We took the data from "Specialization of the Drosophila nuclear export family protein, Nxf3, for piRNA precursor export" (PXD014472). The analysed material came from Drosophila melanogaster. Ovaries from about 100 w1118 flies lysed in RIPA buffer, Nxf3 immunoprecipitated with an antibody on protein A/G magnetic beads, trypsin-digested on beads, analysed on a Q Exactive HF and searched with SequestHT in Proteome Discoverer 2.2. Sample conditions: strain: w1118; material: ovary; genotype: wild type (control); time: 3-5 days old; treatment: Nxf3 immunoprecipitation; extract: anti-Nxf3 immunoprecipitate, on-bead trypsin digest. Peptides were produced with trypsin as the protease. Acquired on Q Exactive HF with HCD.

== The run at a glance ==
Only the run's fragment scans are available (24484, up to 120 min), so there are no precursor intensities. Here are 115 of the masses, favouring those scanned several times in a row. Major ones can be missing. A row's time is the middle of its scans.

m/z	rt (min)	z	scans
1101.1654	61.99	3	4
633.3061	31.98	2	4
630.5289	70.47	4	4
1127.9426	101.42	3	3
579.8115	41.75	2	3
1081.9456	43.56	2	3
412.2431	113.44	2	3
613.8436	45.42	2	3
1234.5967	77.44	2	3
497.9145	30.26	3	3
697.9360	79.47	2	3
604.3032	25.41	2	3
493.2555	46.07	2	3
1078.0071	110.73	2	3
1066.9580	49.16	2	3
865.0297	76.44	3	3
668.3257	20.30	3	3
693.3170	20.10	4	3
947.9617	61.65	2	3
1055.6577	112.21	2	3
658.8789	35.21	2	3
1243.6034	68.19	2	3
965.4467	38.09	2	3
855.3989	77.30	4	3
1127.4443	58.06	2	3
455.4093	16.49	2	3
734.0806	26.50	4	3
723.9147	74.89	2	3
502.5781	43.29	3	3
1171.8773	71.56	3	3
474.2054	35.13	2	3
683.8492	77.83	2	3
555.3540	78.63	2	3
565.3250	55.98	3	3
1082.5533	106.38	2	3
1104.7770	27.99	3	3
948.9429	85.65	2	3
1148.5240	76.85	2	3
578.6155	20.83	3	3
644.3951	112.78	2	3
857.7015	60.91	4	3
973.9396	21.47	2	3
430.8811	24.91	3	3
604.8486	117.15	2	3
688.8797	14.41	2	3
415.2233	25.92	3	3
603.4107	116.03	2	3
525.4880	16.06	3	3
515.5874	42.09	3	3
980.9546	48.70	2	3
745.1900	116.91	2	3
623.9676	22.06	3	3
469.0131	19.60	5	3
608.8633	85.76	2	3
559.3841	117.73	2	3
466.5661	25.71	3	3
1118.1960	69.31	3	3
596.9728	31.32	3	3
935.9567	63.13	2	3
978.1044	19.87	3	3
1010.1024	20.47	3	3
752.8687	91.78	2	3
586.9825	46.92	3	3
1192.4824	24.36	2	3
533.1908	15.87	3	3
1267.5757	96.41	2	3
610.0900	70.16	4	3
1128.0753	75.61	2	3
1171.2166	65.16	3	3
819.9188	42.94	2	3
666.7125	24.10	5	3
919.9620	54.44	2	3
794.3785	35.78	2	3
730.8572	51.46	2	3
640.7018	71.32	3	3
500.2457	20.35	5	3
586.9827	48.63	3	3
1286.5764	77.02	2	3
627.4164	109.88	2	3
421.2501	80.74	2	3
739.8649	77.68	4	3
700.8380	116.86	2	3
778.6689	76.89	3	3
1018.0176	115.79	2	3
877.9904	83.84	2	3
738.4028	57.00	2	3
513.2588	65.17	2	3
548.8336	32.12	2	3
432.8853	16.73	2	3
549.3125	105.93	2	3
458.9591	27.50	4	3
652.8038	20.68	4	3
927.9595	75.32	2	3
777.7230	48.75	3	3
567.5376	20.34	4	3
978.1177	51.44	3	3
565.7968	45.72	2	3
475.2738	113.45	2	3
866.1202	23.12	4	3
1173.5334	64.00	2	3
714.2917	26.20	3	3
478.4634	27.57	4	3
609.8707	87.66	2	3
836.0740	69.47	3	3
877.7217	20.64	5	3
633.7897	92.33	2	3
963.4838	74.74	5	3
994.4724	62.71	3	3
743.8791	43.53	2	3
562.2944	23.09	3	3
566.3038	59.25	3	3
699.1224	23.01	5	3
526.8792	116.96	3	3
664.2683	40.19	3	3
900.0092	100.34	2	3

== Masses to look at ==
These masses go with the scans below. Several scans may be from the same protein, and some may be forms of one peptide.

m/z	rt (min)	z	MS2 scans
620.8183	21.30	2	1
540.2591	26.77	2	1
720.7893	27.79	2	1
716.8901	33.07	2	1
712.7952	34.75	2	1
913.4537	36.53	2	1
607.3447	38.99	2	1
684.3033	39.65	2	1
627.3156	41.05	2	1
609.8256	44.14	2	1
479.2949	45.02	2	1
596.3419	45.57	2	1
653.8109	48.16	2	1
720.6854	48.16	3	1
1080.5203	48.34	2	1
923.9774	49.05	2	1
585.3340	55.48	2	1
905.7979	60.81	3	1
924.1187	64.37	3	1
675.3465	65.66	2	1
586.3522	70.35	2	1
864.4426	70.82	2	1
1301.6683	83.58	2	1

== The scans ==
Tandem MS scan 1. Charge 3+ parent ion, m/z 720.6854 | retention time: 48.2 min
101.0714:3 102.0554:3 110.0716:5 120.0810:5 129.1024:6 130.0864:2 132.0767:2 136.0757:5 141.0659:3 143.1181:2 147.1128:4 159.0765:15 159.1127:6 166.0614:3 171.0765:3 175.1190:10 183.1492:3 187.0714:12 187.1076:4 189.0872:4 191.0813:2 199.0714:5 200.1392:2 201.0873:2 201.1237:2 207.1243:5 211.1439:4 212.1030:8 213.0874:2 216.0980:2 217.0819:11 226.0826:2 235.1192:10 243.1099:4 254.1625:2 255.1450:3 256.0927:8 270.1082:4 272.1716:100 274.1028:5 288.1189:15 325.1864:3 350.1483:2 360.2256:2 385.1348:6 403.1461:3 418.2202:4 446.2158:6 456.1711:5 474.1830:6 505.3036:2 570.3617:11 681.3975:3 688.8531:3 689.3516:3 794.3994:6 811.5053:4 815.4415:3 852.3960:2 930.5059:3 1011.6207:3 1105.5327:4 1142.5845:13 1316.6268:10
Possible peptides:
* DASEAVPNPHPDLFVSPDPR [99%]
Fragment assignments:
101.0714 3 ?
102.0554 3 imm. E
110.0716 5 imm. H
120.0810 5 imm. F
129.1024 6 ?
130.0864 2 ?
132.0767 2 ?
136.0757 5 ?
141.0659 3 ?
143.1181 2 ?
147.1128 4 ?
159.0765 15 a2
159.1127 6 int. VS-28
166.0614 3 ?
171.0765 3 ?
175.1190 10 y1
183.1492 3 ?
187.0714 12 b2
187.1076 4 int. VS
189.0872 4 int. SE-28
191.0813 2 ?
199.0714 5 int. SE-18
200.1392 2 ?
201.0873 2 int. EA
201.1237 2 ?
207.1243 5 int. PH-28
211.1439 4 ?
212.1030 8 int. PN
213.0874 2 int. PD
216.0980 2 ?
217.0819 11 int. SE
226.0826 2 ?
235.1192 10 int. PH
243.1099 4 ?
254.1625 2 y2-18
255.1450 3 y2-17
256.0927 8 b3-18
270.1082 4 int. ASE-18
272.1716 100 y2
274.1028 5 b3
288.1189 15 int. ASE
325.1864 3 ?
350.1483 2 int. HPD
360.2256 2 int. LFV
385.1348 6 b4-18
403.1461 3 b4
418.2202 4 ?
446.2158 6 int. PNPH
456.1711 5 b5-18
474.1830 6 b5
505.3036 2 ?
570.3617 11 ?
681.3975 3 ?
688.8531 3 y12(2+)
689.3516 3 y12(2+) isotope
794.3994 6 y14(2+)
811.5053 4 ?
815.4415 3 ?
852.3960 2 ?
930.5059 3 y8
1011.6207 3 ?
1105.5327 4 ?
1142.5845 13 y10
1316.6268 10 ?

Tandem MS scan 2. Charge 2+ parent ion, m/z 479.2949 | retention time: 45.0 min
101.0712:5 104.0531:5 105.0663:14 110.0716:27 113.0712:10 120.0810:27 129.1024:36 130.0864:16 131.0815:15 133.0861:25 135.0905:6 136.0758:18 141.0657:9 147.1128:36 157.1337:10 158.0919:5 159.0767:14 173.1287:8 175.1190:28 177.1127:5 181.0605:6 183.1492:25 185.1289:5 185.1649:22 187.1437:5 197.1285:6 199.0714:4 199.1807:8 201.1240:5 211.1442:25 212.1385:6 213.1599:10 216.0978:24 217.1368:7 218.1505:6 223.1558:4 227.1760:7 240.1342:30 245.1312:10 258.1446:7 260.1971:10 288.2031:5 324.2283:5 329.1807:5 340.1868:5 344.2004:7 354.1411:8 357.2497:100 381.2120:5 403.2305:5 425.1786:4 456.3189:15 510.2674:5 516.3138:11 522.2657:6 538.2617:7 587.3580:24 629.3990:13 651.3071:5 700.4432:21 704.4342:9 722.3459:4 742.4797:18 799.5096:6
Possible peptides:
* GTVIMVPLK [99%]
Fragment assignments:
101.0712 5 ?
104.0531 5 imm. M
105.0663 14 ?
110.0716 27 ?
113.0712 10 ?
120.0810 27 ?
129.1024 36 y1-18
130.0864 16 y1-17
131.0815 15 a2
133.0861 25 ?
135.0905 6 ?
136.0758 18 ?
141.0657 9 b2-18
147.1128 36 y1
157.1337 10 ?
158.0919 5 ?
159.0767 14 b2
173.1287 8 ?
175.1190 28 ?
177.1127 5 ?
181.0605 6 ?
183.1492 25 ?
185.1289 5 ?
185.1649 22 ?
187.1437 5 ?
197.1285 6 ?
199.0714 4 ?
199.1807 8 ?
201.1240 5 ?
211.1442 25 ?
212.1385 6 ?
213.1599 10 ?
216.0978 24 ?
217.1368 7 ?
218.1505 6 ?
223.1558 4 ?
227.1760 7 ?
240.1342 30 b3-18
245.1312 10 ?
258.1446 7 b3
260.1971 10 y2
288.2031 5 ?
324.2283 5 ?
329.1807 5 ?
340.1868 5 ?
344.2004 7 int. VIM
354.1411 8 ?
357.2497 100 y3
381.2120 5 ?
403.2305 5 ?
425.1786 4 ?
456.3189 15 y4
510.2674 5 ?
516.3138 11 ?
522.2657 6 ?
538.2617 7 ?
587.3580 24 y5
629.3990 13 ?
651.3071 5 ?
700.4432 21 y6
704.4342 9 ?
722.3459 4 ?
742.4797 18 ?
799.5096 6 y7

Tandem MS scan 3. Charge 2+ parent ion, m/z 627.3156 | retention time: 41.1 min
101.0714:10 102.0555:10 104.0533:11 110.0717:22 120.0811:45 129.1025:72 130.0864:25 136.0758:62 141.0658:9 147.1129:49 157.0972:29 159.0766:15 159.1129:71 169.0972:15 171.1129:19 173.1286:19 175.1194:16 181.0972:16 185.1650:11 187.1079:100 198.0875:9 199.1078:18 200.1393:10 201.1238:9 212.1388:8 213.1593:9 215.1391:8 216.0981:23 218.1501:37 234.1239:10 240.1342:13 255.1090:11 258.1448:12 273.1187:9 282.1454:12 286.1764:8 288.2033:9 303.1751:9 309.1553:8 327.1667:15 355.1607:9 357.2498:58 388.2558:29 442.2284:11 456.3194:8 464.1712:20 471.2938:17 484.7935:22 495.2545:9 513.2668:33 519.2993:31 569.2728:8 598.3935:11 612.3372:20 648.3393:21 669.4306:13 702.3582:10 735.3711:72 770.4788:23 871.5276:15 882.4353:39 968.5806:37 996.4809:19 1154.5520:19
Possible peptides:
* VGTNFSEMGLAK [99%]
Fragment assignments:
101.0714 10 ?
102.0555 10 imm. E
104.0533 11 imm. M
110.0717 22 ?
120.0811 45 imm. F
129.1025 72 a2
130.0864 25 y1-17
136.0758 62 ?
141.0658 9 ?
147.1129 49 y1
157.0972 29 b2
159.0766 15 ?
159.1129 71 ?
169.0972 15 ?
171.1129 19 ?
173.1286 19 ?
175.1194 16 ?
181.0972 16 ?
185.1650 11 ?
187.1079 100 ?
198.0875 9 ?
199.1078 18 ?
200.1393 10 y2-18
201.1238 9 y2-17
212.1388 8 ?
213.1593 9 ?
215.1391 8 ?
216.0981 23 ?
218.1501 37 y2
234.1239 10 ?
240.1342 13 b3-18
255.1090 11 int. GTN-18
258.1448 12 b3
273.1187 9 int. GTN
282.1454 12 ?
286.1764 8 ?
288.2033 9 ?
303.1751 9 ?
309.1553 8 ?
327.1667 15 ?
355.1607 9 b4-17
357.2498 58 ?
388.2558 29 y4
442.2284 11 ?
456.3194 8 ?
464.1712 20 ?
471.2938 17 ?
484.7935 22 ?
495.2545 9 ?
513.2668 33 ?
519.2993 31 y5
569.2728 8 ?
598.3935 11 ?
612.3372 20 ?
648.3393 21 y6
669.4306 13 ?
702.3582 10 ?
735.3711 72 y7
770.4788 23 ?
871.5276 15 ?
882.4353 39 y8
968.5806 37 ?
996.4809 19 y9
1154.5520 19 y11

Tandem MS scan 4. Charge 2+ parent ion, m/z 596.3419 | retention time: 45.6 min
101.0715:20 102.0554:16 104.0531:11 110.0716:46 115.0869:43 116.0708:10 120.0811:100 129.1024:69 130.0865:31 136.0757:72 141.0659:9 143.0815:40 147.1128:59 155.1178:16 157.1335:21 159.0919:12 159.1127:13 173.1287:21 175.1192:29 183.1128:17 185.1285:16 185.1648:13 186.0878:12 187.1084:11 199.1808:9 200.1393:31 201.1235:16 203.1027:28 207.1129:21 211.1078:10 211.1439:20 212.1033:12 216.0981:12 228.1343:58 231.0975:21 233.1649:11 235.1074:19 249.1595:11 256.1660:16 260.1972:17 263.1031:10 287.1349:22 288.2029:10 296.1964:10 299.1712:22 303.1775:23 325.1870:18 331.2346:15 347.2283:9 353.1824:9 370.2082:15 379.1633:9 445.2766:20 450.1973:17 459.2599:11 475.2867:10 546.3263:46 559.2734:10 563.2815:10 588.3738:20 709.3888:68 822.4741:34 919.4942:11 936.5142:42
Possible peptides:
* AALNLYTNALK [99%]
Fragment assignments:
101.0715 20 ?
102.0554 16 ?
104.0531 11 ?
110.0716 46 ?
115.0869 43 a2
116.0708 10 ?
120.0811 100 ?
129.1024 69 y1-18
130.0865 31 y1-17
136.0757 72 imm. Y
141.0659 9 ?
143.0815 40 b2
147.1128 59 y1
155.1178 16 ?
157.1335 21 ?
159.0919 12 ?
159.1127 13 ?
173.1287 21 ?
175.1192 29 ?
183.1128 17 ?
185.1285 16 ?
185.1648 13 ?
186.0878 12 ?
187.1084 11 ?
199.1808 9 ?
200.1393 31 ?
201.1235 16 ?
203.1027 28 ?
207.1129 21 ?
211.1078 10 ?
211.1439 20 ?
212.1033 12 ?
216.0981 12 ?
228.1343 58 ?
231.0975 21 ?
233.1649 11 ?
235.1074 19 ?
249.1595 11 ?
256.1660 16 b3
260.1972 17 y2
263.1031 10 ?
287.1349 22 int. TNA
288.2029 10 ?
296.1964 10 ?
299.1712 22 int. ALN
303.1775 23 ?
325.1870 18 ?
331.2346 15 y3
347.2283 9 ?
353.1824 9 b4-17
370.2082 15 b4
379.1633 9 int. YTN
445.2766 20 y4
450.1973 17 int. YTNA
459.2599 11 ?
475.2867 10 ?
546.3263 46 y5
559.2734 10 ?
563.2815 10 ?
588.3738 20 ?
709.3888 68 y6
822.4741 34 y7
919.4942 11 y8-17
936.5142 42 y8

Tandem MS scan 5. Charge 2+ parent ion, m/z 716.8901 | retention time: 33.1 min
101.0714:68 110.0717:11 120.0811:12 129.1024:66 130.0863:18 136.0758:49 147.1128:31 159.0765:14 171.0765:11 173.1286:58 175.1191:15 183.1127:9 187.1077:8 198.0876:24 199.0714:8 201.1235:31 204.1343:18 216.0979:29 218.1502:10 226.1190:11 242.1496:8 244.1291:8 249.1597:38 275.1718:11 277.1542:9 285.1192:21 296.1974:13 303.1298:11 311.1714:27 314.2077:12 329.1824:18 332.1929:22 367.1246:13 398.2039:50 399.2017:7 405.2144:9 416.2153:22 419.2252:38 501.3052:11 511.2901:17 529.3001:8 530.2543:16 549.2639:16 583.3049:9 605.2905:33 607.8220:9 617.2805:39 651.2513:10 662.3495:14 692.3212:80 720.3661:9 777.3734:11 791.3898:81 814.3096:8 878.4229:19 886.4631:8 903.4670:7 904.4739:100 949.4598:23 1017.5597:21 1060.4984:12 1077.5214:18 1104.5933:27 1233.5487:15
Possible peptides:
* LSQSIIVSGESGAGK [99%]
Fragment assignments:
101.0714 68 imm. Q
110.0717 11 ?
120.0811 12 ?
129.1024 66 y1-18
130.0863 18 y1-17
136.0758 49 ?
147.1128 31 y1
159.0765 14 ?
171.0765 11 ?
173.1286 58 a2
175.1191 15 ?
183.1127 9 b2-18
187.1077 8 y2-17
198.0876 24 int. SQ-18
199.0714 8 ?
201.1235 31 b2
204.1343 18 y2
216.0979 29 int. SQ
218.1502 10 ?
226.1190 11 int. VSG-18
242.1496 8 ?
244.1291 8 int. VSG
249.1597 38 ?
275.1718 11 y3
277.1542 9 ?
285.1192 21 int. SQS-18
296.1974 13 int. SII-18
303.1298 11 int. SQS
311.1714 27 b3-18
314.2077 12 int. SII
329.1824 18 b3
332.1929 22 y4
367.1246 13 ?
398.2039 50 b4-18
399.2017 7 ?
405.2144 9 ?
416.2153 22 b4
419.2252 38 y5
501.3052 11 a5
511.2901 17 b5-18
529.3001 8 b5
530.2543 16 y6-18
549.2639 16 ?
583.3049 9 ?
605.2905 33 y7
607.8220 9 y13-18(2+)
617.2805 39 ?
651.2513 10 ?
662.3495 14 ?
692.3212 80 y8
720.3661 9 ?
777.3734 11 ?
791.3898 81 y9
814.3096 8 ?
878.4229 19 ?
886.4631 8 y10-18
903.4670 7 ?
904.4739 100 y10
949.4598 23 ?
1017.5597 21 y11
1060.4984 12 ?
1077.5214 18 ?
1104.5933 27 y12
1233.5487 15 ?

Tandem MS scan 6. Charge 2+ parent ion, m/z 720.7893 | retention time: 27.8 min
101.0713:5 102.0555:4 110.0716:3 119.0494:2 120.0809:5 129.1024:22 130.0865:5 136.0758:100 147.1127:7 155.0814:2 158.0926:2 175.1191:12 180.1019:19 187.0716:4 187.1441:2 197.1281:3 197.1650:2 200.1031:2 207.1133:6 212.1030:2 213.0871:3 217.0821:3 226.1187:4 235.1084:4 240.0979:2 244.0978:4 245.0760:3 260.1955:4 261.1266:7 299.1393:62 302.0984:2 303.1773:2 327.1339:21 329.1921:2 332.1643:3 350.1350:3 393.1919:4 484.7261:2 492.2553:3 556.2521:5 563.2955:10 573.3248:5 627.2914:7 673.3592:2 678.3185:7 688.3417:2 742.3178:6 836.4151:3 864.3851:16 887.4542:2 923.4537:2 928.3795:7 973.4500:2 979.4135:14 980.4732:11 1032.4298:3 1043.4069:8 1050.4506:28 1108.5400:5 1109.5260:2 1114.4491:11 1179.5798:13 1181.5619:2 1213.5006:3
Possible peptides:
* YYADGEDAYAM[Oxidation]R [99%]
Fragment assignments:
101.0713 5 ?
102.0555 4 imm. E
110.0716 3 ?
119.0494 2 ?
120.0809 5 ?
129.1024 22 ?
130.0865 5 ?
136.0758 100 imm. Y
147.1127 7 ?
155.0814 2 ?
158.0926 2 y1-17
175.1191 12 y1
180.1019 19 ?
187.0716 4 int. AD
187.1441 2 ?
197.1281 3 ?
197.1650 2 ?
200.1031 2 ?
207.1133 6 int. YA-28
212.1030 2 ?
213.0871 3 ?
217.0821 3 int. ED-28
226.1187 4 ?
235.1084 4 int. YA
240.0979 2 ?
244.0978 4 ?
245.0760 3 int. ED
260.1955 4 ?
261.1266 7 ?
299.1393 62 a2
302.0984 2 int. DGE
303.1773 2 ?
327.1339 21 b2
329.1921 2 y3-64
332.1643 3 ?
350.1350 3 int. YAD
393.1919 4 y3
484.7261 2 ?
492.2553 3 y4-64
556.2521 5 y4
563.2955 10 y5-64
573.3248 5 ?
627.2914 7 y5
673.3592 2 ?
678.3185 7 y6-64
688.3417 2 ?
742.3178 6 y6
836.4151 3 ?
864.3851 16 y8-64
887.4542 2 ?
923.4537 2 ?
928.3795 7 y8
973.4500 2 ?
979.4135 14 y9-64
980.4732 11 ?
1032.4298 3 ?
1043.4069 8 y9
1050.4506 28 y10-64
1108.5400 5 ?
1109.5260 2 ?
1114.4491 11 y10
1179.5798 13 ?
1181.5619 2 ?
1213.5006 3 ?

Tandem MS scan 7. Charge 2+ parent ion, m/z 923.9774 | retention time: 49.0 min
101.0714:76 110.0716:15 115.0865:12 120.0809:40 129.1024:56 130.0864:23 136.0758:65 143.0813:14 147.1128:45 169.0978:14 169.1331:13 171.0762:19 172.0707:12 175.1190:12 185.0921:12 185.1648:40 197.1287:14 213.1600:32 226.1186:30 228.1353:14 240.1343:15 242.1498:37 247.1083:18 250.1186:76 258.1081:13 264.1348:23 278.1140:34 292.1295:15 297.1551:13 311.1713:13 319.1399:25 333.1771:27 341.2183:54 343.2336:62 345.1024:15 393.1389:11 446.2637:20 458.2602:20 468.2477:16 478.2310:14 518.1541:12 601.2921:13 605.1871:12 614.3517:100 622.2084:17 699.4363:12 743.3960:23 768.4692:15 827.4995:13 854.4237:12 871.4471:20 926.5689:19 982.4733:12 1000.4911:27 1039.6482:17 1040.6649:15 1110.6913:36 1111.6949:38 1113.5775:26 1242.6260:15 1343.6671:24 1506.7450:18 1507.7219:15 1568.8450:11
Possible peptides:
* VLQYTELEQEPALGEK [99%]
Fragment assignments:
101.0714 76 imm. Q
110.0716 15 ?
115.0865 12 ?
120.0809 40 ?
129.1024 56 y1-18
130.0864 23 y1-17
136.0758 65 imm. Y
143.0813 14 ?
147.1128 45 y1
169.0978 14 ?
169.1331 13 ?
171.0762 19 ?
172.0707 12 ?
175.1190 12 ?
185.0921 12 ?
185.1648 40 a2
197.1287 14 ?
213.1600 32 b2
226.1186 30 ?
228.1353 14 ?
240.1343 15 ?
242.1498 37 int. ALG
247.1083 18 ?
250.1186 76 ?
258.1081 13 ?
264.1348 23 ?
278.1140 34 ?
292.1295 15 ?
297.1551 13 ?
311.1713 13 ?
319.1399 25 ?
333.1771 27 y3
341.2183 54 b3
343.2336 62 ?
345.1024 15 ?
393.1389 11 ?
446.2637 20 y4
458.2602 20 ?
468.2477 16 int. PALGE
478.2310 14 ?
518.1541 12 ?
601.2921 13 ?
605.1871 12 ?
614.3517 100 y6
622.2084 17 ?
699.4363 12 ?
743.3960 23 y7
768.4692 15 ?
827.4995 13 ?
854.4237 12 y8-17
871.4471 20 y8
926.5689 19 ?
982.4733 12 y9-18
1000.4911 27 y9
1039.6482 17 ?
1040.6649 15 ?
1110.6913 36 ?
1111.6949 38 ?
1113.5775 26 y10
1242.6260 15 y11
1343.6671 24 y12
1506.7450 18 y13
1507.7219 15 ?
1568.8450 11 ?

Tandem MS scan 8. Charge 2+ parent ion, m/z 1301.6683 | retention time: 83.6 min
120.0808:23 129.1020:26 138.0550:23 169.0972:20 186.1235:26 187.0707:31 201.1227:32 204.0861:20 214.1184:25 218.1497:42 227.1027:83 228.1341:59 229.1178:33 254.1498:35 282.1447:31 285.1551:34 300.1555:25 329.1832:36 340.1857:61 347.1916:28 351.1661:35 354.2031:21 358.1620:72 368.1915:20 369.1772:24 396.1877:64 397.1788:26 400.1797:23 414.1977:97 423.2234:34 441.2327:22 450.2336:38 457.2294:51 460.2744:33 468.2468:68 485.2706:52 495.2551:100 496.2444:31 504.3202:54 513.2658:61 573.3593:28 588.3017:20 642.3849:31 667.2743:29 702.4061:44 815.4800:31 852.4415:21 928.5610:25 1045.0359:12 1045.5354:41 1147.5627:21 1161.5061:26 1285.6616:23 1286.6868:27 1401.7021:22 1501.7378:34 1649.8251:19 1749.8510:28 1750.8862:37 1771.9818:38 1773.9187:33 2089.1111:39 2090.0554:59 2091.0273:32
Possible peptides:
* EGLNVPEITFTDN[Deamidated]QDIIELIEAK [80%]
* EGLNVPEITFTDNQ[Deamidated]DIIELIEAK [15%]
Fragment assignments (best match):
120.0808 23 imm. F
129.1020 26 y1-18
138.0550 23 ?
169.0972 20 ?
186.1235 26 int. NV-28
187.0707 31 b2
201.1227 32 y2-17
204.0861 20 ?
214.1184 25 int. NV
218.1497 42 y2
227.1027 83 int. PE
228.1341 59 int. LN
229.1178 33 int. DI
254.1498 35 ?
282.1447 31 b3-18
285.1551 34 int. GLN
300.1555 25 b3
329.1832 36 y3-18
340.1857 61 int. PEI
347.1916 28 y3
351.1661 35 ?
354.2031 21 ?
358.1620 72 ?
368.1915 20 ?
369.1772 24 ?
396.1877 64 b4-18
397.1788 26 b4-17
400.1797 23 ?
414.1977 97 b4
423.2234 34 ?
441.2327 22 int. PEIT
450.2336 38 ?
457.2294 51 ?
460.2744 33 y4
468.2468 68 ?
485.2706 52 a5
495.2551 100 b5-18
496.2444 31 b5-17
504.3202 54 ?
513.2658 61 b5
573.3593 28 y5
588.3017 20 int. PEITF
642.3849 31 ?
667.2743 29 ?
702.4061 44 y6
815.4800 31 y7
852.4415 21 b8
928.5610 25 y8
1045.0359 12 ?
1045.5354 41 y18(2+)
1147.5627 21 ?
1161.5061 26 ?
1285.6616 23 ?
1286.6868 27 y11
1401.7021 22 y12
1501.7378 34 ?
1649.8251 19 y14
1749.8510 28 ?
1750.8862 37 y15
1771.9818 38 ?
1773.9187 33 ?
2089.1111 39 ?
2090.0554 59 y18
2091.0273 32 ?

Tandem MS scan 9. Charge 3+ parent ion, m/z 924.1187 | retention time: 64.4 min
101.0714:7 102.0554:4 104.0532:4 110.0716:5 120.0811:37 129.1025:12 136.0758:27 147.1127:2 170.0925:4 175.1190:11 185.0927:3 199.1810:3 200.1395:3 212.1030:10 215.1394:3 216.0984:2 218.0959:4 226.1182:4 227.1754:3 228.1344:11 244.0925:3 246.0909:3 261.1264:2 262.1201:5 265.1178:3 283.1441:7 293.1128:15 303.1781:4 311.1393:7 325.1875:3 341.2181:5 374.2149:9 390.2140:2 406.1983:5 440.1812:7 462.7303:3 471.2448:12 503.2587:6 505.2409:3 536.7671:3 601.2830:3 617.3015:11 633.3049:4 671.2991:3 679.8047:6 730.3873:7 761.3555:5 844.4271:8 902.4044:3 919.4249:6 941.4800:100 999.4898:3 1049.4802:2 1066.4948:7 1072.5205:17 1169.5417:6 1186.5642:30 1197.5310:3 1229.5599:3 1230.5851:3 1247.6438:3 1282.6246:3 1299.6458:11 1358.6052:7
Possible peptides: unassigned

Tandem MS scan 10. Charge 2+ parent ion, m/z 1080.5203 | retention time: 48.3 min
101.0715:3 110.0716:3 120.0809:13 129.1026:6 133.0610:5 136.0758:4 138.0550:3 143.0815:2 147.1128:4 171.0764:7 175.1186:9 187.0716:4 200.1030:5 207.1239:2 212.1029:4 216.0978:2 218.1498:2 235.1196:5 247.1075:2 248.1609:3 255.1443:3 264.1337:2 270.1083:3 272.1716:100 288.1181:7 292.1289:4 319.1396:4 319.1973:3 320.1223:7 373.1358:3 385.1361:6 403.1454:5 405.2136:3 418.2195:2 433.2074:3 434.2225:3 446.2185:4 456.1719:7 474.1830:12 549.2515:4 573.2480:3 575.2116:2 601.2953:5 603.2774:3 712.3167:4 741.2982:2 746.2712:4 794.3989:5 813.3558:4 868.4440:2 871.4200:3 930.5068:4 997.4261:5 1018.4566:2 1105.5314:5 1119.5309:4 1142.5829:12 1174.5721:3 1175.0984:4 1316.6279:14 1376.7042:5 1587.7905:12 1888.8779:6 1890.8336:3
Same neutral mass as scan 1, in a different charge state and at about the same time. Shared peaks include that scan's b2, b4, b5, y1, y2, y8, y10 and y14(2+).
Possible peptides:
* DASEAVPNPHPDLFVSPDPR [90%]
Fragment assignments:
101.0715 3 ?
110.0716 3 imm. H
120.0809 13 imm. F
129.1026 6 ?
133.0610 5 ?
136.0758 4 ?
138.0550 3 ?
143.0815 2 ?
147.1128 4 ?
171.0764 7 ?
175.1186 9 y1
187.0716 4 b2
200.1030 5 ?
207.1239 2 int. PH-28
212.1029 4 int. PN
216.0978 2 ?
218.1498 2 ?
235.1196 5 int. PH
247.1075 2 ?
248.1609 3 ?
255.1443 3 y2-17
264.1337 2 ?
270.1083 3 int. ASE-18
272.1716 100 y2
288.1181 7 int. ASE
292.1289 4 ?
319.1396 4 ?
319.1973 3 ?
320.1223 7 ?
373.1358 3 ?
385.1361 6 b4-18
403.1454 5 b4
405.2136 3 ?
418.2195 2 ?
433.2074 3 ?
434.2225 3 ?
446.2185 4 ?
456.1719 7 b5-18
474.1830 12 b5
549.2515 4 b11-18(2+)
573.2480 3 b6
575.2116 2 ?
601.2953 5 ?
603.2774 3 ?
712.3167 4 ?
741.2982 2 ?
746.2712 4 ?
794.3989 5 y14(2+)
813.3558 4 ?
868.4440 2 ?
871.4200 3 ?
930.5068 4 y8
997.4261 5 ?
1018.4566 2 b10
1105.5314 5 ?
1119.5309 4 ?
1142.5829 12 y10
1174.5721 3 ?
1175.0984 4 ?
1316.6279 14 ?
1376.7042 5 y12
1587.7905 12 y14
1888.8779 6 b18
1890.8336 3 ?

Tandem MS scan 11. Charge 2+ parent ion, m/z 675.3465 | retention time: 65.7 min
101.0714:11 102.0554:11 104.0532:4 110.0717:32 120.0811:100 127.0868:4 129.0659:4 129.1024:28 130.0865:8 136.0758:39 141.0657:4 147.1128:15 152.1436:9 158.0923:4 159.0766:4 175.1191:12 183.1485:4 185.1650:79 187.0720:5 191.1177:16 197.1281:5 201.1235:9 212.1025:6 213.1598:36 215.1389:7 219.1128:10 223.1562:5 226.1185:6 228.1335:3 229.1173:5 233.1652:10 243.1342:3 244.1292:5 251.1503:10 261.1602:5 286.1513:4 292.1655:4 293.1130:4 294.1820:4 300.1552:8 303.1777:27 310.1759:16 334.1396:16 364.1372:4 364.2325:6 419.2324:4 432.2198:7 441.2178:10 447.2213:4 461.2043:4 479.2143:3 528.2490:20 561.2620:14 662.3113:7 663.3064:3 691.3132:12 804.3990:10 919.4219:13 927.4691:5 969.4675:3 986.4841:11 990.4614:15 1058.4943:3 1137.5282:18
Possible peptides:
* VLFADLYSMYK [99%]
Fragment assignments:
101.0714 11 ?
102.0554 11 ?
104.0532 4 imm. M
110.0717 32 ?
120.0811 100 imm. F
127.0868 4 ?
129.0659 4 ?
129.1024 28 y1-18
130.0865 8 y1-17
136.0758 39 imm. Y
141.0657 4 ?
147.1128 15 y1
152.1436 9 ?
158.0923 4 ?
159.0766 4 int. AD-28
175.1191 12 ?
183.1485 4 ?
185.1650 79 a2
187.0720 5 int. AD
191.1177 16 int. FA-28
197.1281 5 ?
201.1235 9 int. DL-28
212.1025 6 ?
213.1598 36 b2
215.1389 7 ?
219.1128 10 int. FA
223.1562 5 ?
226.1185 6 ?
228.1335 3 ?
229.1173 5 int. DL
233.1652 10 int. LF-28
243.1342 3 ?
244.1292 5 ?
251.1503 10 ?
261.1602 5 int. LF
286.1513 4 ?
292.1655 4 y2-18
293.1130 4 ?
294.1820 4 ?
300.1552 8 int. ADL
303.1777 27 ?
310.1759 16 y2
334.1396 16 int. FAD
364.1372 4 ?
364.2325 6 ?
419.2324 4 ?
432.2198 7 ?
441.2178 10 y3
447.2213 4 int. LFAD
461.2043 4 ?
479.2143 3 int. DLYS
528.2490 20 y4
561.2620 14 ?
662.3113 7 ?
663.3064 3 ?
691.3132 12 y5
804.3990 10 y6
919.4219 13 y7
927.4691 5 ?
969.4675 3 ?
986.4841 11 ?
990.4614 15 y8
1058.4943 3 ?
1137.5282 18 y9

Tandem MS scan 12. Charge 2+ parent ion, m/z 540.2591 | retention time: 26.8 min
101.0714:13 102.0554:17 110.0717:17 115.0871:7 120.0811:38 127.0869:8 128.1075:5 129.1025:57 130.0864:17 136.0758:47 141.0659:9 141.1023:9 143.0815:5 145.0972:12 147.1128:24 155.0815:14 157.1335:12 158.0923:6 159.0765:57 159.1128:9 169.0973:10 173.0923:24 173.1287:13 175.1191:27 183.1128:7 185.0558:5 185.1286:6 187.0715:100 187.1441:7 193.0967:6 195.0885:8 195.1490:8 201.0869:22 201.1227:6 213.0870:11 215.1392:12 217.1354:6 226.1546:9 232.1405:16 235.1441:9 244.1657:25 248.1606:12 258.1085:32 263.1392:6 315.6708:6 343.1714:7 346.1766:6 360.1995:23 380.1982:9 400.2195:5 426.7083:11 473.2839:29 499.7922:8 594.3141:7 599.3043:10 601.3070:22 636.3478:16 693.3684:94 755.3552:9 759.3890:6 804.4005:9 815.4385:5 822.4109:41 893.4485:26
Possible peptides:
* DAAEGYIQGR [99%]
Fragment assignments:
101.0714 13 imm. Q
102.0554 17 imm. E
110.0717 17 ?
115.0871 7 int. AA-28
120.0811 38 ?
127.0869 8 ?
128.1075 5 ?
129.1025 57 ?
130.0864 17 ?
136.0758 47 imm. Y
141.0659 9 ?
141.1023 9 ?
143.0815 5 int. AA
145.0972 12 ?
147.1128 24 ?
155.0815 14 ?
157.1335 12 ?
158.0923 6 y1-17
159.0765 57 a2
159.1128 9 ?
169.0973 10 ?
173.0923 24 int. AE-28
173.1287 13 ?
175.1191 27 y1
183.1128 7 ?
185.0558 5 ?
185.1286 6 ?
187.0715 100 b2
187.1441 7 ?
193.0967 6 ?
195.0885 8 ?
195.1490 8 ?
201.0869 22 int. AE
201.1227 6 ?
213.0870 11 ?
215.1392 12 ?
217.1354 6 ?
226.1546 9 ?
232.1405 16 y2
235.1441 9 ?
244.1657 25 ?
248.1606 12 ?
258.1085 32 b3
263.1392 6 ?
315.6708 6 ?
343.1714 7 y3-17
346.1766 6 ?
360.1995 23 y3
380.1982 9 ?
400.2195 5 ?
426.7083 11 ?
473.2839 29 y4
499.7922 8 ?
594.3141 7 ?
599.3043 10 ?
601.3070 22 ?
636.3478 16 y5
693.3684 94 y6
755.3552 9 ?
759.3890 6 ?
804.4005 9 y7-18
815.4385 5 ?
822.4109 41 y7
893.4485 26 y8

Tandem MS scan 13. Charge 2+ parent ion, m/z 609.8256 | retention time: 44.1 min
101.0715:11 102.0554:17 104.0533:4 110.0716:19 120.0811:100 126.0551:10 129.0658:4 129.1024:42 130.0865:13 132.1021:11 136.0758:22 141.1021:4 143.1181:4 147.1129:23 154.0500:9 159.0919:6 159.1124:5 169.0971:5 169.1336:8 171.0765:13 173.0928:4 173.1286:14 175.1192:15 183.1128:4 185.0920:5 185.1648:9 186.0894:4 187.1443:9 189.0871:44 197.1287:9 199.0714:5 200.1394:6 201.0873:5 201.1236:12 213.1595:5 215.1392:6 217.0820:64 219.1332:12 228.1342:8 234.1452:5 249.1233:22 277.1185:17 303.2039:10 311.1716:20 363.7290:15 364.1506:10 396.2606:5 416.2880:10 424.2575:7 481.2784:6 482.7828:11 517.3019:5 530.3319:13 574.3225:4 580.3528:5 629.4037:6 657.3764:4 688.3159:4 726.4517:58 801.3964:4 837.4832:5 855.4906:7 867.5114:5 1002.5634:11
Possible peptides:
* SEFEPVNIGVK [99%]
Fragment assignments:
101.0715 11 ?
102.0554 17 imm. E
104.0533 4 ?
110.0716 19 ?
120.0811 100 imm. F
126.0551 10 ?
129.0658 4 ?
129.1024 42 y1-18
130.0865 13 y1-17
132.1021 11 ?
136.0758 22 ?
141.1021 4 ?
143.1181 4 ?
147.1129 23 y1
154.0500 9 ?
159.0919 6 ?
159.1124 5 ?
169.0971 5 ?
169.1336 8 int. PV-28
171.0765 13 ?
173.0928 4 ?
173.1286 14 ?
175.1192 15 ?
183.1128 4 ?
185.0920 5 ?
185.1648 9 ?
186.0894 4 ?
187.1443 9 ?
189.0871 44 a2
197.1287 9 int. PV
199.0714 5 b2-18
200.1394 6 int. NI-28
201.0873 5 ?
201.1236 12 ?
213.1595 5 ?
215.1392 6 ?
217.0820 64 b2
219.1332 12 ?
228.1342 8 int. NI
234.1452 5 ?
249.1233 22 int. EF-28
277.1185 17 int. EF
303.2039 10 y3
311.1716 20 int. PVN
363.7290 15 y7(2+)
364.1506 10 b3
396.2606 5 ?
416.2880 10 y4
424.2575 7 int. PVNI
481.2784 6 int. PVNIG
482.7828 11 ?
517.3019 5 ?
530.3319 13 y5
574.3225 4 ?
580.3528 5 ?
629.4037 6 y6
657.3764 4 ?
688.3159 4 ?
726.4517 58 y7
801.3964 4 ?
837.4832 5 y8-18
855.4906 7 y8
867.5114 5 ?
1002.5634 11 y9

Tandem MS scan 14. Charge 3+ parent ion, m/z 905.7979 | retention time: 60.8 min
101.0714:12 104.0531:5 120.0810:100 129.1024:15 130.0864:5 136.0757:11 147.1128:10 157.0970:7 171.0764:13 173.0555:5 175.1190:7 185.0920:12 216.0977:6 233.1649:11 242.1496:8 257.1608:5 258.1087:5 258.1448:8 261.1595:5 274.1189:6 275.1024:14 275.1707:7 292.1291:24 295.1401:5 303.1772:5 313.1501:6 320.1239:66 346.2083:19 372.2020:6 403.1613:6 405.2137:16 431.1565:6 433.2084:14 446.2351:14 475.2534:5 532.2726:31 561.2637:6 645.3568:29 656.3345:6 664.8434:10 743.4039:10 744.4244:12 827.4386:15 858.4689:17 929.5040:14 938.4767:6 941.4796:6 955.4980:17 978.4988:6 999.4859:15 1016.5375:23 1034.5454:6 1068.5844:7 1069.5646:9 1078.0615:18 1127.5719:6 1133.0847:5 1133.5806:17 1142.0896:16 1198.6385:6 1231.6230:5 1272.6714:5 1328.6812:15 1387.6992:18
Possible peptides: not identified

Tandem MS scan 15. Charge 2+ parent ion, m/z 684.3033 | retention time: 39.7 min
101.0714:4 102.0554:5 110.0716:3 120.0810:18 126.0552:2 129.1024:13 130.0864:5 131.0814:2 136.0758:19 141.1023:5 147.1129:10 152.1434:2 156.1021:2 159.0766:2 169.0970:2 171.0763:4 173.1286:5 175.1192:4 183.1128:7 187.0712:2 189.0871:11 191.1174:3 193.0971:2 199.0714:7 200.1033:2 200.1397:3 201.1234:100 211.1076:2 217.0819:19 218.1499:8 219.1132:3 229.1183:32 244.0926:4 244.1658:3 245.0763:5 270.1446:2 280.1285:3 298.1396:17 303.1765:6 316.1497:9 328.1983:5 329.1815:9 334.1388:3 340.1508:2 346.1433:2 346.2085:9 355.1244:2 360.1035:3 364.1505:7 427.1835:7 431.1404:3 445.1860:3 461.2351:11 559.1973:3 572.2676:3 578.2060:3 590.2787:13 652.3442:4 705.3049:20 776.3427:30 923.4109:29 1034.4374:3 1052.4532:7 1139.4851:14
Possible peptides:
* DLSEFADEDQAK [99%]
Fragment assignments:
101.0714 4 imm. Q
102.0554 5 imm. E
110.0716 3 ?
120.0810 18 imm. F
126.0552 2 ?
129.1024 13 y1-18
130.0864 5 y1-17
131.0814 2 ?
136.0758 19 ?
141.1023 5 ?
147.1129 10 y1
152.1434 2 ?
156.1021 2 ?
159.0766 2 int. AD-28
169.0970 2 ?
171.0763 4 ?
173.1286 5 ?
175.1192 4 ?
183.1128 7 ?
187.0712 2 int. AD
189.0871 11 int. SE-28
191.1174 3 int. FA-28
193.0971 2 ?
199.0714 7 int. SE-18
200.1033 2 int. QA
200.1397 3 y2-18
201.1234 100 a2
211.1076 2 b2-18
217.0819 19 int. SE
218.1499 8 y2
219.1132 3 int. FA
229.1183 32 b2
244.0926 4 int. DQ
244.1658 3 ?
245.0763 5 int. DE
270.1446 2 ?
280.1285 3 ?
298.1396 17 b3-18
303.1765 6 ?
316.1497 9 b3
328.1983 5 y3-18
329.1815 9 y3-17
334.1388 3 int. FAD
340.1508 2 ?
346.1433 2 ?
346.2085 9 y3
355.1244 2 ?
360.1035 3 int. DED
364.1505 7 int. SEF
427.1835 7 b4-18
431.1404 3 int. ADED
445.1860 3 ?
461.2351 11 y4
559.1973 3 ?
572.2676 3 y5-18
578.2060 3 ?
590.2787 13 y5
652.3442 4 ?
705.3049 20 y6
776.3427 30 y7
923.4109 29 y8
1034.4374 3 y9-18
1052.4532 7 y9
1139.4851 14 y10

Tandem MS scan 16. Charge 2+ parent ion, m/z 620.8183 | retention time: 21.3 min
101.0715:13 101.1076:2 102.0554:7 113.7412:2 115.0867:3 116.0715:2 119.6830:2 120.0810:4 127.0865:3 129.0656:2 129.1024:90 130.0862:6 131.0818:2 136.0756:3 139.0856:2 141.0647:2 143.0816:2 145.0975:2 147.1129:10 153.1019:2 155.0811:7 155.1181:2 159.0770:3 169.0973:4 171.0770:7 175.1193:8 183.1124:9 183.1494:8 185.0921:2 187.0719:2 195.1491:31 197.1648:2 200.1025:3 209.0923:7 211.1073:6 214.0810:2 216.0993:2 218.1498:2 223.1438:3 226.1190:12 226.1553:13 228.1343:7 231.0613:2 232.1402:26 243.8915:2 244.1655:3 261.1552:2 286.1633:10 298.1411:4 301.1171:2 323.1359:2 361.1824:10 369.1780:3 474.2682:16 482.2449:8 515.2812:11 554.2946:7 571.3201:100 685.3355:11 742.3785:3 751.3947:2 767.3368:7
Possible peptides: no peptide assigned

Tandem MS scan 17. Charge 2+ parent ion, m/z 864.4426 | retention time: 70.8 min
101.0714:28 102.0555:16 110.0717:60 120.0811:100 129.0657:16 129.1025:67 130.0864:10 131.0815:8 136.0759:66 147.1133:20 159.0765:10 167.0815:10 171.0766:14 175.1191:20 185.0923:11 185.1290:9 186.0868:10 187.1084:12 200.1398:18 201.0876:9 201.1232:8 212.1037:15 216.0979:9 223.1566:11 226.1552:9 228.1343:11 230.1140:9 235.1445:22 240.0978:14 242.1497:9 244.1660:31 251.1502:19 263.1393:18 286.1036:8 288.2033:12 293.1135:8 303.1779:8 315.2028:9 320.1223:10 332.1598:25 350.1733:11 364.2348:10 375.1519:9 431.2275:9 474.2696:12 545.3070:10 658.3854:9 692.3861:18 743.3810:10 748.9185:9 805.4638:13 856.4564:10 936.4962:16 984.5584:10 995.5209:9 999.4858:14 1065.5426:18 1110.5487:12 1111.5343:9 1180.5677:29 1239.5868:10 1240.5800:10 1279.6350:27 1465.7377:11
Possible peptides:
* VYSVVDEMFLAGEIR [99%]
Fragment assignments:
101.0714 28 ?
102.0555 16 imm. E
110.0717 60 ?
120.0811 100 imm. F
129.0657 16 ?
129.1025 67 ?
130.0864 10 ?
131.0815 8 ?
136.0759 66 imm. Y
147.1133 20 ?
159.0765 10 ?
167.0815 10 ?
171.0766 14 ?
175.1191 20 y1
185.0923 11 ?
185.1290 9 ?
186.0868 10 ?
187.1084 12 ?
200.1398 18 ?
201.0876 9 ?
201.1232 8 ?
212.1037 15 ?
216.0979 9 ?
223.1566 11 ?
226.1552 9 ?
228.1343 11 ?
230.1140 9 ?
235.1445 22 a2
240.0978 14 ?
242.1497 9 int. LAG
244.1660 31 ?
251.1502 19 ?
263.1393 18 b2
286.1036 8 ?
288.2033 12 y2
293.1135 8 ?
303.1779 8 ?
315.2028 9 ?
320.1223 10 ?
332.1598 25 b3-18
350.1733 11 b3
364.2348 10 ?
375.1519 9 ?
431.2275 9 b4-18
474.2696 12 y4
545.3070 10 y5
658.3854 9 y6
692.3861 18 ?
743.3810 10 ?
748.9185 9 ?
805.4638 13 y7
856.4564 10 ?
936.4962 16 y8
984.5584 10 ?
995.5209 9 ?
999.4858 14 ?
1065.5426 18 y9
1110.5487 12 ?
1111.5343 9 ?
1180.5677 29 y10
1239.5868 10 ?
1240.5800 10 ?
1279.6350 27 y11
1465.7377 11 y13

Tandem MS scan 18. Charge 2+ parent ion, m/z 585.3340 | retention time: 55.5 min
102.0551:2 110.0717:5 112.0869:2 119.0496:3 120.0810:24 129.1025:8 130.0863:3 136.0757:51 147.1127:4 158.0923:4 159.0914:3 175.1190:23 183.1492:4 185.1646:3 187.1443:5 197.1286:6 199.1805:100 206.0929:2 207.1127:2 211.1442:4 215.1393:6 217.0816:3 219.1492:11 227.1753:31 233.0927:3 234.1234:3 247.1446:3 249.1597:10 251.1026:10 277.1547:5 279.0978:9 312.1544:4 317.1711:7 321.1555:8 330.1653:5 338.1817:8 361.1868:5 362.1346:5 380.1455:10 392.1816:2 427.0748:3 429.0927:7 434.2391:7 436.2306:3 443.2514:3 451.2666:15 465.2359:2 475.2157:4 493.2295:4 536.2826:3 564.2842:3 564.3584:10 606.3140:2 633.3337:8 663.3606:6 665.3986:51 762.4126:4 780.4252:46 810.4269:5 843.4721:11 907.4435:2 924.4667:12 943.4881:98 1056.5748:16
Possible peptides:
* LLYDTILYR [99%]
Fragment assignments:
102.0551 2 ?
110.0717 5 ?
112.0869 2 imm. R-17
119.0496 3 ?
120.0810 24 ?
129.1025 8 ?
130.0863 3 ?
136.0757 51 imm. Y
147.1127 4 ?
158.0923 4 y1-17
159.0914 3 ?
175.1190 23 y1
183.1492 4 ?
185.1646 3 ?
187.1443 5 int. TI-28
197.1286 6 int. TI-18
199.1805 100 a2
206.0929 2 ?
207.1127 2 ?
211.1442 4 ?
215.1393 6 int. TI
217.0816 3 int. DT
219.1492 11 ?
227.1753 31 b2
233.0927 3 ?
234.1234 3 ?
247.1446 3 ?
249.1597 10 int. LY-28
251.1026 10 int. YD-28
277.1547 5 int. LY
279.0978 9 int. YD
312.1544 4 int. DTI-18
317.1711 7 ?
321.1555 8 y2-17
330.1653 5 int. DTI
338.1817 8 y2
361.1868 5 ?
362.1346 5 int. YDT-18
380.1455 10 int. YDT
392.1816 2 int. LYD
427.0748 3 ?
429.0927 7 ?
434.2391 7 y3-17
436.2306 3 ?
443.2514 3 int. DTIL
451.2666 15 y3
465.2359 2 ?
475.2157 4 ?
493.2295 4 int. LYDT
536.2826 3 ?
564.2842 3 ?
564.3584 10 ?
606.3140 2 b5
633.3337 8 ?
663.3606 6 ?
665.3986 51 y5
762.4126 4 y6-18
780.4252 46 y6
810.4269 5 ?
843.4721 11 ?
907.4435 2 ?
924.4667 12 ?
943.4881 98 y7
1056.5748 16 y8

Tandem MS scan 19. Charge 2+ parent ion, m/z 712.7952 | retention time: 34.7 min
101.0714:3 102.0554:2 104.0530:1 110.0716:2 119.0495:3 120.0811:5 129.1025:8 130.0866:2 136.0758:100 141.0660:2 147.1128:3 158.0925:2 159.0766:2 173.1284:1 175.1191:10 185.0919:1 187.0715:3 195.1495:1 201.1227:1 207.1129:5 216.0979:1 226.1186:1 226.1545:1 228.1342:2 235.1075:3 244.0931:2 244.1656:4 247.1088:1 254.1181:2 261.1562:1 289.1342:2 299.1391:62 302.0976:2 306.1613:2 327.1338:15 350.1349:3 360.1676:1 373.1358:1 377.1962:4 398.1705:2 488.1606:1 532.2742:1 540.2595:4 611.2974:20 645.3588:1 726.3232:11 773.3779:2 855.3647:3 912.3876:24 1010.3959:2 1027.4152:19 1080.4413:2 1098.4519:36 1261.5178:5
Relative to scan 6, this peptide measures about 15.99 Da lighter. Shared peaks include scan 6's b2 and y1. Shifted by that mass: that scan's y3 to 377.20, y4 to 540.26, y5 to 611.30, y6 to 726.32, y8 to 912.39.
Possible peptides:
* YYADGEDAYAMR [99%]
Fragment assignments:
101.0714 3 ?
102.0554 2 imm. E
104.0530 1 imm. M
110.0716 2 ?
119.0495 3 ?
120.0811 5 ?
129.1025 8 ?
130.0866 2 ?
136.0758 100 imm. Y
141.0660 2 ?
147.1128 3 ?
158.0925 2 y1-17
159.0766 2 int. AD-28
173.1284 1 ?
175.1191 10 y1
185.0919 1 ?
187.0715 3 int. AD
195.1495 1 ?
201.1227 1 ?
207.1129 5 int. YA-28
216.0979 1 ?
226.1186 1 ?
226.1545 1 ?
228.1342 2 ?
235.1075 3 int. YA
244.0931 2 int. ADG
244.1656 4 ?
247.1088 1 ?
254.1181 2 ?
261.1562 1 ?
289.1342 2 y2-17
299.1391 62 a2
302.0976 2 int. DGE
306.1613 2 y2
327.1338 15 b2
350.1349 3 int. YAD
360.1676 1 y3-17
373.1358 1 int. ADGE
377.1962 4 y3
398.1705 2 b3
488.1606 1 ?
532.2742 1 ?
540.2595 4 y4
611.2974 20 y5
645.3588 1 ?
726.3232 11 y6
773.3779 2 ?
855.3647 3 y7
912.3876 24 y8
1010.3959 2 y9-17
1027.4152 19 y9
1080.4413 2 y10-18
1098.4519 36 y10
1261.5178 5 y11

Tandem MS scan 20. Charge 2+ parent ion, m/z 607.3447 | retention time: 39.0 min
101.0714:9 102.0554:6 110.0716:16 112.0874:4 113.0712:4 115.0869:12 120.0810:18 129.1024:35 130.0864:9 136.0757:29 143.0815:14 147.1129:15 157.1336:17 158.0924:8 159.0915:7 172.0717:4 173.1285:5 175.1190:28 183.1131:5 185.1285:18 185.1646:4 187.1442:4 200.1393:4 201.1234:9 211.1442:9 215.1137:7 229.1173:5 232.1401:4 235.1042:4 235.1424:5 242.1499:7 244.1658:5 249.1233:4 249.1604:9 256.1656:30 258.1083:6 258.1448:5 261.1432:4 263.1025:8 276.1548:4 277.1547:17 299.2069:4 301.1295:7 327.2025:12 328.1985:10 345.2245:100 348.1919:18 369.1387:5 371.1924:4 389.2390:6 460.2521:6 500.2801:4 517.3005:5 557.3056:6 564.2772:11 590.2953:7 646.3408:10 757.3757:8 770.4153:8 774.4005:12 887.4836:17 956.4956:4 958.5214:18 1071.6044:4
Possible peptides:
* AALALQEQLEK [99%]
Fragment assignments:
101.0714 9 imm. Q
102.0554 6 imm. E
110.0716 16 ?
112.0874 4 ?
113.0712 4 ?
115.0869 12 a2
120.0810 18 ?
129.1024 35 y1-18
130.0864 9 y1-17
136.0757 29 ?
143.0815 14 b2
147.1129 15 y1
157.1336 17 ?
158.0924 8 ?
159.0915 7 ?
172.0717 4 ?
173.1285 5 ?
175.1190 28 ?
183.1131 5 ?
185.1285 18 ?
185.1646 4 ?
187.1442 4 ?
200.1393 4 ?
201.1234 9 ?
211.1442 9 ?
215.1137 7 ?
229.1173 5 ?
232.1401 4 ?
235.1042 4 ?
235.1424 5 ?
242.1499 7 ?
244.1658 5 ?
249.1233 4 ?
249.1604 9 ?
256.1656 30 b3
258.1083 6 ?
258.1448 5 y2-18
261.1432 4 ?
263.1025 8 ?
276.1548 4 y2
277.1547 17 ?
299.2069 4 a4
301.1295 7 ?
327.2025 12 b4
328.1985 10 ?
345.2245 100 ?
348.1919 18 ?
369.1387 5 ?
371.1924 4 int. LQE
389.2390 6 y3
460.2521 6 ?
500.2801 4 ?
517.3005 5 y4
557.3056 6 ?
564.2772 11 ?
590.2953 7 ?
646.3408 10 y5
757.3757 8 y6-17
770.4153 8 ?
774.4005 12 y6
887.4836 17 y7
956.4956 4 ?
958.5214 18 y8
1071.6044 4 y9

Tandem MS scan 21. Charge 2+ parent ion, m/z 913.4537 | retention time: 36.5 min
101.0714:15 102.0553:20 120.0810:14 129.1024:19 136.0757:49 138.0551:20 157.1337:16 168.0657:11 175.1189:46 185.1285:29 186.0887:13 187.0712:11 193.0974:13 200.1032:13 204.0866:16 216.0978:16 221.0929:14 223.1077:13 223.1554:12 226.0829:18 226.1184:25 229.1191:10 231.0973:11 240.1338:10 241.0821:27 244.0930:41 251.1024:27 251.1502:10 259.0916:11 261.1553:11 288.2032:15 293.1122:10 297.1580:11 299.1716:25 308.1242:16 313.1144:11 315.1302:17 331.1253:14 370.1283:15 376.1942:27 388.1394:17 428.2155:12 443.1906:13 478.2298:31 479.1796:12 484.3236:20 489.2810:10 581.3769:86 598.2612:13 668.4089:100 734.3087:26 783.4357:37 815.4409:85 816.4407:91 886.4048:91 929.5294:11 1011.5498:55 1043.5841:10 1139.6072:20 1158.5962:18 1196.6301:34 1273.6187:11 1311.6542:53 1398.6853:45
Possible peptides:
* LANESN[Deamidated]GQVEDSPPVIR [99%]
Fragment assignments:
101.0714 15 imm. Q
102.0553 20 imm. E
120.0810 14 ?
129.1024 19 ?
136.0757 49 ?
138.0551 20 ?
157.1337 16 a2
168.0657 11 ?
175.1189 46 y1
185.1285 29 b2
186.0887 13 ?
187.0712 11 ?
193.0974 13 ?
200.1032 13 ?
204.0866 16 ?
216.0978 16 ?
221.0929 14 ?
223.1077 13 ?
223.1554 12 ?
226.0829 18 ?
226.1184 25 ?
229.1191 10 ?
231.0973 11 ?
240.1338 10 ?
241.0821 27 ?
244.0930 41 ?
251.1024 27 ?
251.1502 10 ?
259.0916 11 ?
261.1553 11 ?
288.2032 15 y2
293.1122 10 ?
297.1580 11 ?
299.1716 25 b3
308.1242 16 ?
313.1144 11 int. NES-18
315.1302 17 int. ANE
331.1253 14 int. NES
370.1283 15 ?
376.1942 27 ?
388.1394 17 ?
428.2155 12 b4
443.1906 13 ?
478.2298 31 ?
479.1796 12 ?
484.3236 20 y4
489.2810 10 ?
581.3769 86 y5
598.2612 13 ?
668.4089 100 y6
734.3087 26 ?
783.4357 37 y7
815.4409 85 ?
816.4407 91 ?
886.4048 91 ?
929.5294 11 ?
1011.5498 55 y9
1043.5841 10 ?
1139.6072 20 y10
1158.5962 18 ?
1196.6301 34 y11
1273.6187 11 ?
1311.6542 53 y12
1398.6853 45 y13

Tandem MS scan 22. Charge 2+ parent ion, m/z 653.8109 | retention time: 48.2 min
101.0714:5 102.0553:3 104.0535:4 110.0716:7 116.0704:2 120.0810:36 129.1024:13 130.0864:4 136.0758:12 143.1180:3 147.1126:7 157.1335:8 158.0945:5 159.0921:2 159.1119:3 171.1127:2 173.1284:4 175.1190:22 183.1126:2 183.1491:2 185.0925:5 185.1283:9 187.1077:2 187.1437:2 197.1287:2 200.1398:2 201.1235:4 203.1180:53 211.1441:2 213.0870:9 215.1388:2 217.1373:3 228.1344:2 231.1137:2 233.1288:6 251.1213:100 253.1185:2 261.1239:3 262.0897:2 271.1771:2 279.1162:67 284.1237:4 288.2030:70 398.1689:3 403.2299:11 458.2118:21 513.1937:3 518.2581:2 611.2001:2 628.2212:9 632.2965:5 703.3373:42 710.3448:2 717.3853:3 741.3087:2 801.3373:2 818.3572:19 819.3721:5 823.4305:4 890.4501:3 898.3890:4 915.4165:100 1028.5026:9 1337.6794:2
Possible peptides:
* FMIPDANDDIR [99%]
Fragment assignments:
101.0714 5 ?
102.0553 3 ?
104.0535 4 imm. M
110.0716 7 ?
116.0704 2 ?
120.0810 36 imm. F
129.1024 13 ?
130.0864 4 ?
136.0758 12 ?
143.1180 3 ?
147.1126 7 ?
157.1335 8 ?
158.0945 5 y1-17
159.0921 2 ?
159.1119 3 ?
171.1127 2 ?
173.1284 4 ?
175.1190 22 y1
183.1126 2 ?
183.1491 2 int. IP-28
185.0925 5 int. PD-28
185.1283 9 ?
187.1077 2 ?
187.1437 2 ?
197.1287 2 ?
200.1398 2 ?
201.1235 4 ?
203.1180 53 ?
211.1441 2 int. IP
213.0870 9 int. PD
215.1388 2 ?
217.1373 3 ?
228.1344 2 ?
231.1137 2 ?
233.1288 6 ?
251.1213 100 a2
253.1185 2 ?
261.1239 3 ?
262.0897 2 ?
271.1771 2 y2-17
279.1162 67 b2
284.1237 4 int. PDA
288.2030 70 y2
398.1689 3 int. PDAN
403.2299 11 y3
458.2118 21 y8(2+)
513.1937 3 int. PDAND
518.2581 2 y4
611.2001 2 ?
628.2212 9 int. PDANDD
632.2965 5 y5
703.3373 42 y6
710.3448 2 ?
717.3853 3 ?
741.3087 2 ?
801.3373 2 y7-17
818.3572 19 y7
819.3721 5 ?
823.4305 4 ?
890.4501 3 ?
898.3890 4 y8-17
915.4165 100 y8
1028.5026 9 y9
1337.6794 2 ?

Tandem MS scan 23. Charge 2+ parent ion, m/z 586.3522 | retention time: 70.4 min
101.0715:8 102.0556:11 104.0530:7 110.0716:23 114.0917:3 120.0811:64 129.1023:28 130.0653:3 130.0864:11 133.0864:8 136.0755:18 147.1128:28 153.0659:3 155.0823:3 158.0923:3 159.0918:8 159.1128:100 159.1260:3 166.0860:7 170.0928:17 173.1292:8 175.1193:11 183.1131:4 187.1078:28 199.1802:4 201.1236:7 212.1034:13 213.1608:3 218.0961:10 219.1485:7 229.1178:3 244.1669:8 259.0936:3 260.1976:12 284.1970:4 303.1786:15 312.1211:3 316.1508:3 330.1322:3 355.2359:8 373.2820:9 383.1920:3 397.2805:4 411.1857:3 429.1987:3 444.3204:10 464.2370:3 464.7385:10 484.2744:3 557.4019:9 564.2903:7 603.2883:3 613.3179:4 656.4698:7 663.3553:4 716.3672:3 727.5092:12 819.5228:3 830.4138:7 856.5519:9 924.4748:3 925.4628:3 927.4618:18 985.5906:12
Possible peptides:
* SVEEAVLALIK [99%]
Fragment assignments:
101.0715 8 ?
102.0556 11 imm. E
104.0530 7 ?
110.0716 23 ?
114.0917 3 ?
120.0811 64 ?
129.1023 28 y1-18
130.0653 3 ?
130.0864 11 y1-17
133.0864 8 ?
136.0755 18 ?
147.1128 28 y1
153.0659 3 ?
155.0823 3 ?
158.0923 3 ?
159.0918 8 ?
159.1128 100 a2
159.1260 3 ?
166.0860 7 ?
170.0928 17 ?
173.1292 8 ?
175.1193 11 ?
183.1131 4 ?
187.1078 28 b2
199.1802 4 ?
201.1236 7 ?
212.1034 13 ?
213.1608 3 ?
218.0961 10 ?
219.1485 7 ?
229.1178 3 ?
244.1669 8 ?
259.0936 3 ?
260.1976 12 y2
284.1970 4 int. AVL
303.1786 15 ?
312.1211 3 int. EEA-18
316.1508 3 b3
330.1322 3 int. EEA
355.2359 8 int. AVLA
373.2820 9 y3
383.1920 3 ?
397.2805 4 int. VLAL
411.1857 3 ?
429.1987 3 int. VEEA
444.3204 10 y4
464.2370 3 ?
464.7385 10 ?
484.2744 3 ?
557.4019 9 y5
564.2903 7 ?
603.2883 3 ?
613.3179 4 ?
656.4698 7 y6
663.3553 4 ?
716.3672 3 ?
727.5092 12 y7
819.5228 3 ?
830.4138 7 ?
856.5519 9 y8
924.4748 3 ?
925.4628 3 ?
927.4618 18 ?
985.5906 12 y9

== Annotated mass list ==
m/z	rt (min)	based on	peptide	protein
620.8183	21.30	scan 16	unknown	-
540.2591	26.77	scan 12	DAAEGYIQGR	jar
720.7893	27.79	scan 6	YYADGEDAYAM[Oxidation]R	vnc
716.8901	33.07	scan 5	LSQSIIVSGESGAGK	jar
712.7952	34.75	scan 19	YYADGEDAYAMR	vnc
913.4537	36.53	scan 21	LANESN[Deamidated]GQVEDSPPVIR	jar
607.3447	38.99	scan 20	AALALQEQLEK	jar
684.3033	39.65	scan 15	DLSEFADEDQAK	vnc
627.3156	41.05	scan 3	VGTNFSEMGLAK	Nucleolar protein 16 (Q8MZ24)
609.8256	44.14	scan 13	SEFEPVNIGVK	heph
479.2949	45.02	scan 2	GTVIMVPLK	jar
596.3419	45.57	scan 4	AALNLYTNALK	vnc
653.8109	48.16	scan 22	FMIPDANDDIR	qkr58E-1
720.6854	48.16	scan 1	DASEAVPNPHPDLFVSPDPR	GH14121p (Q9VHN4)
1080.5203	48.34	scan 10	DASEAVPNPHPDLFVSPDPR	GH14121p (Q9VHN4)
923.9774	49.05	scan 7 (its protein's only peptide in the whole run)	VLQYTELEQEPALGEK	RE51716p (A8WHL5) (rests on one peptide)
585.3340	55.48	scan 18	LLYDTILYR	GH14121p (Q9VHN4)
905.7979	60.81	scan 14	unknown	-
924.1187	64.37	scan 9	unknown	-
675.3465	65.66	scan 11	VLFADLYSMYK	jar
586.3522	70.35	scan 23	SVEEAVLALIK	heph
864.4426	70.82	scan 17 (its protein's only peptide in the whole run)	VYSVVDEMFLAGEIR	AP-2sigma (rests on one peptide)
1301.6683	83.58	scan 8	EGLNVPEITFTDN[Deamidated]QDIIELIEAK (site uncertain)	jar

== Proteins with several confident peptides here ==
- Scans 1, 10 and 18: 2 peptides of GH14121p (Dmel\CG8043, Q9VHN4). These scans cover residues 91-99 and 150-169 of its 348 residues.
- Scans 2, 5, 8, 11, 12, 20 and 21: 7 peptides of Myosin heavy chain 95F (jar, Q01989). These scans cover residues 12-21, 143-157, 404-412, 499-521, 704-714, 980-990 and 1015-1031 of its 1253 residues.
- Scans 4, 6, 15 and 19: 3 peptides of N-terminal amino-acid N(alpha)-acetyltransferase NatA (vnc, Q9VT75). These scans cover residues 119-129, 139-150 and 152-163 of its 196 residues.
- Scans 13 and 23: 2 peptides of Hephaestus, isoform Y (heph, A0A0B4K6W9). These scans cover residues 18-28 and 867-877 of its 898 residues.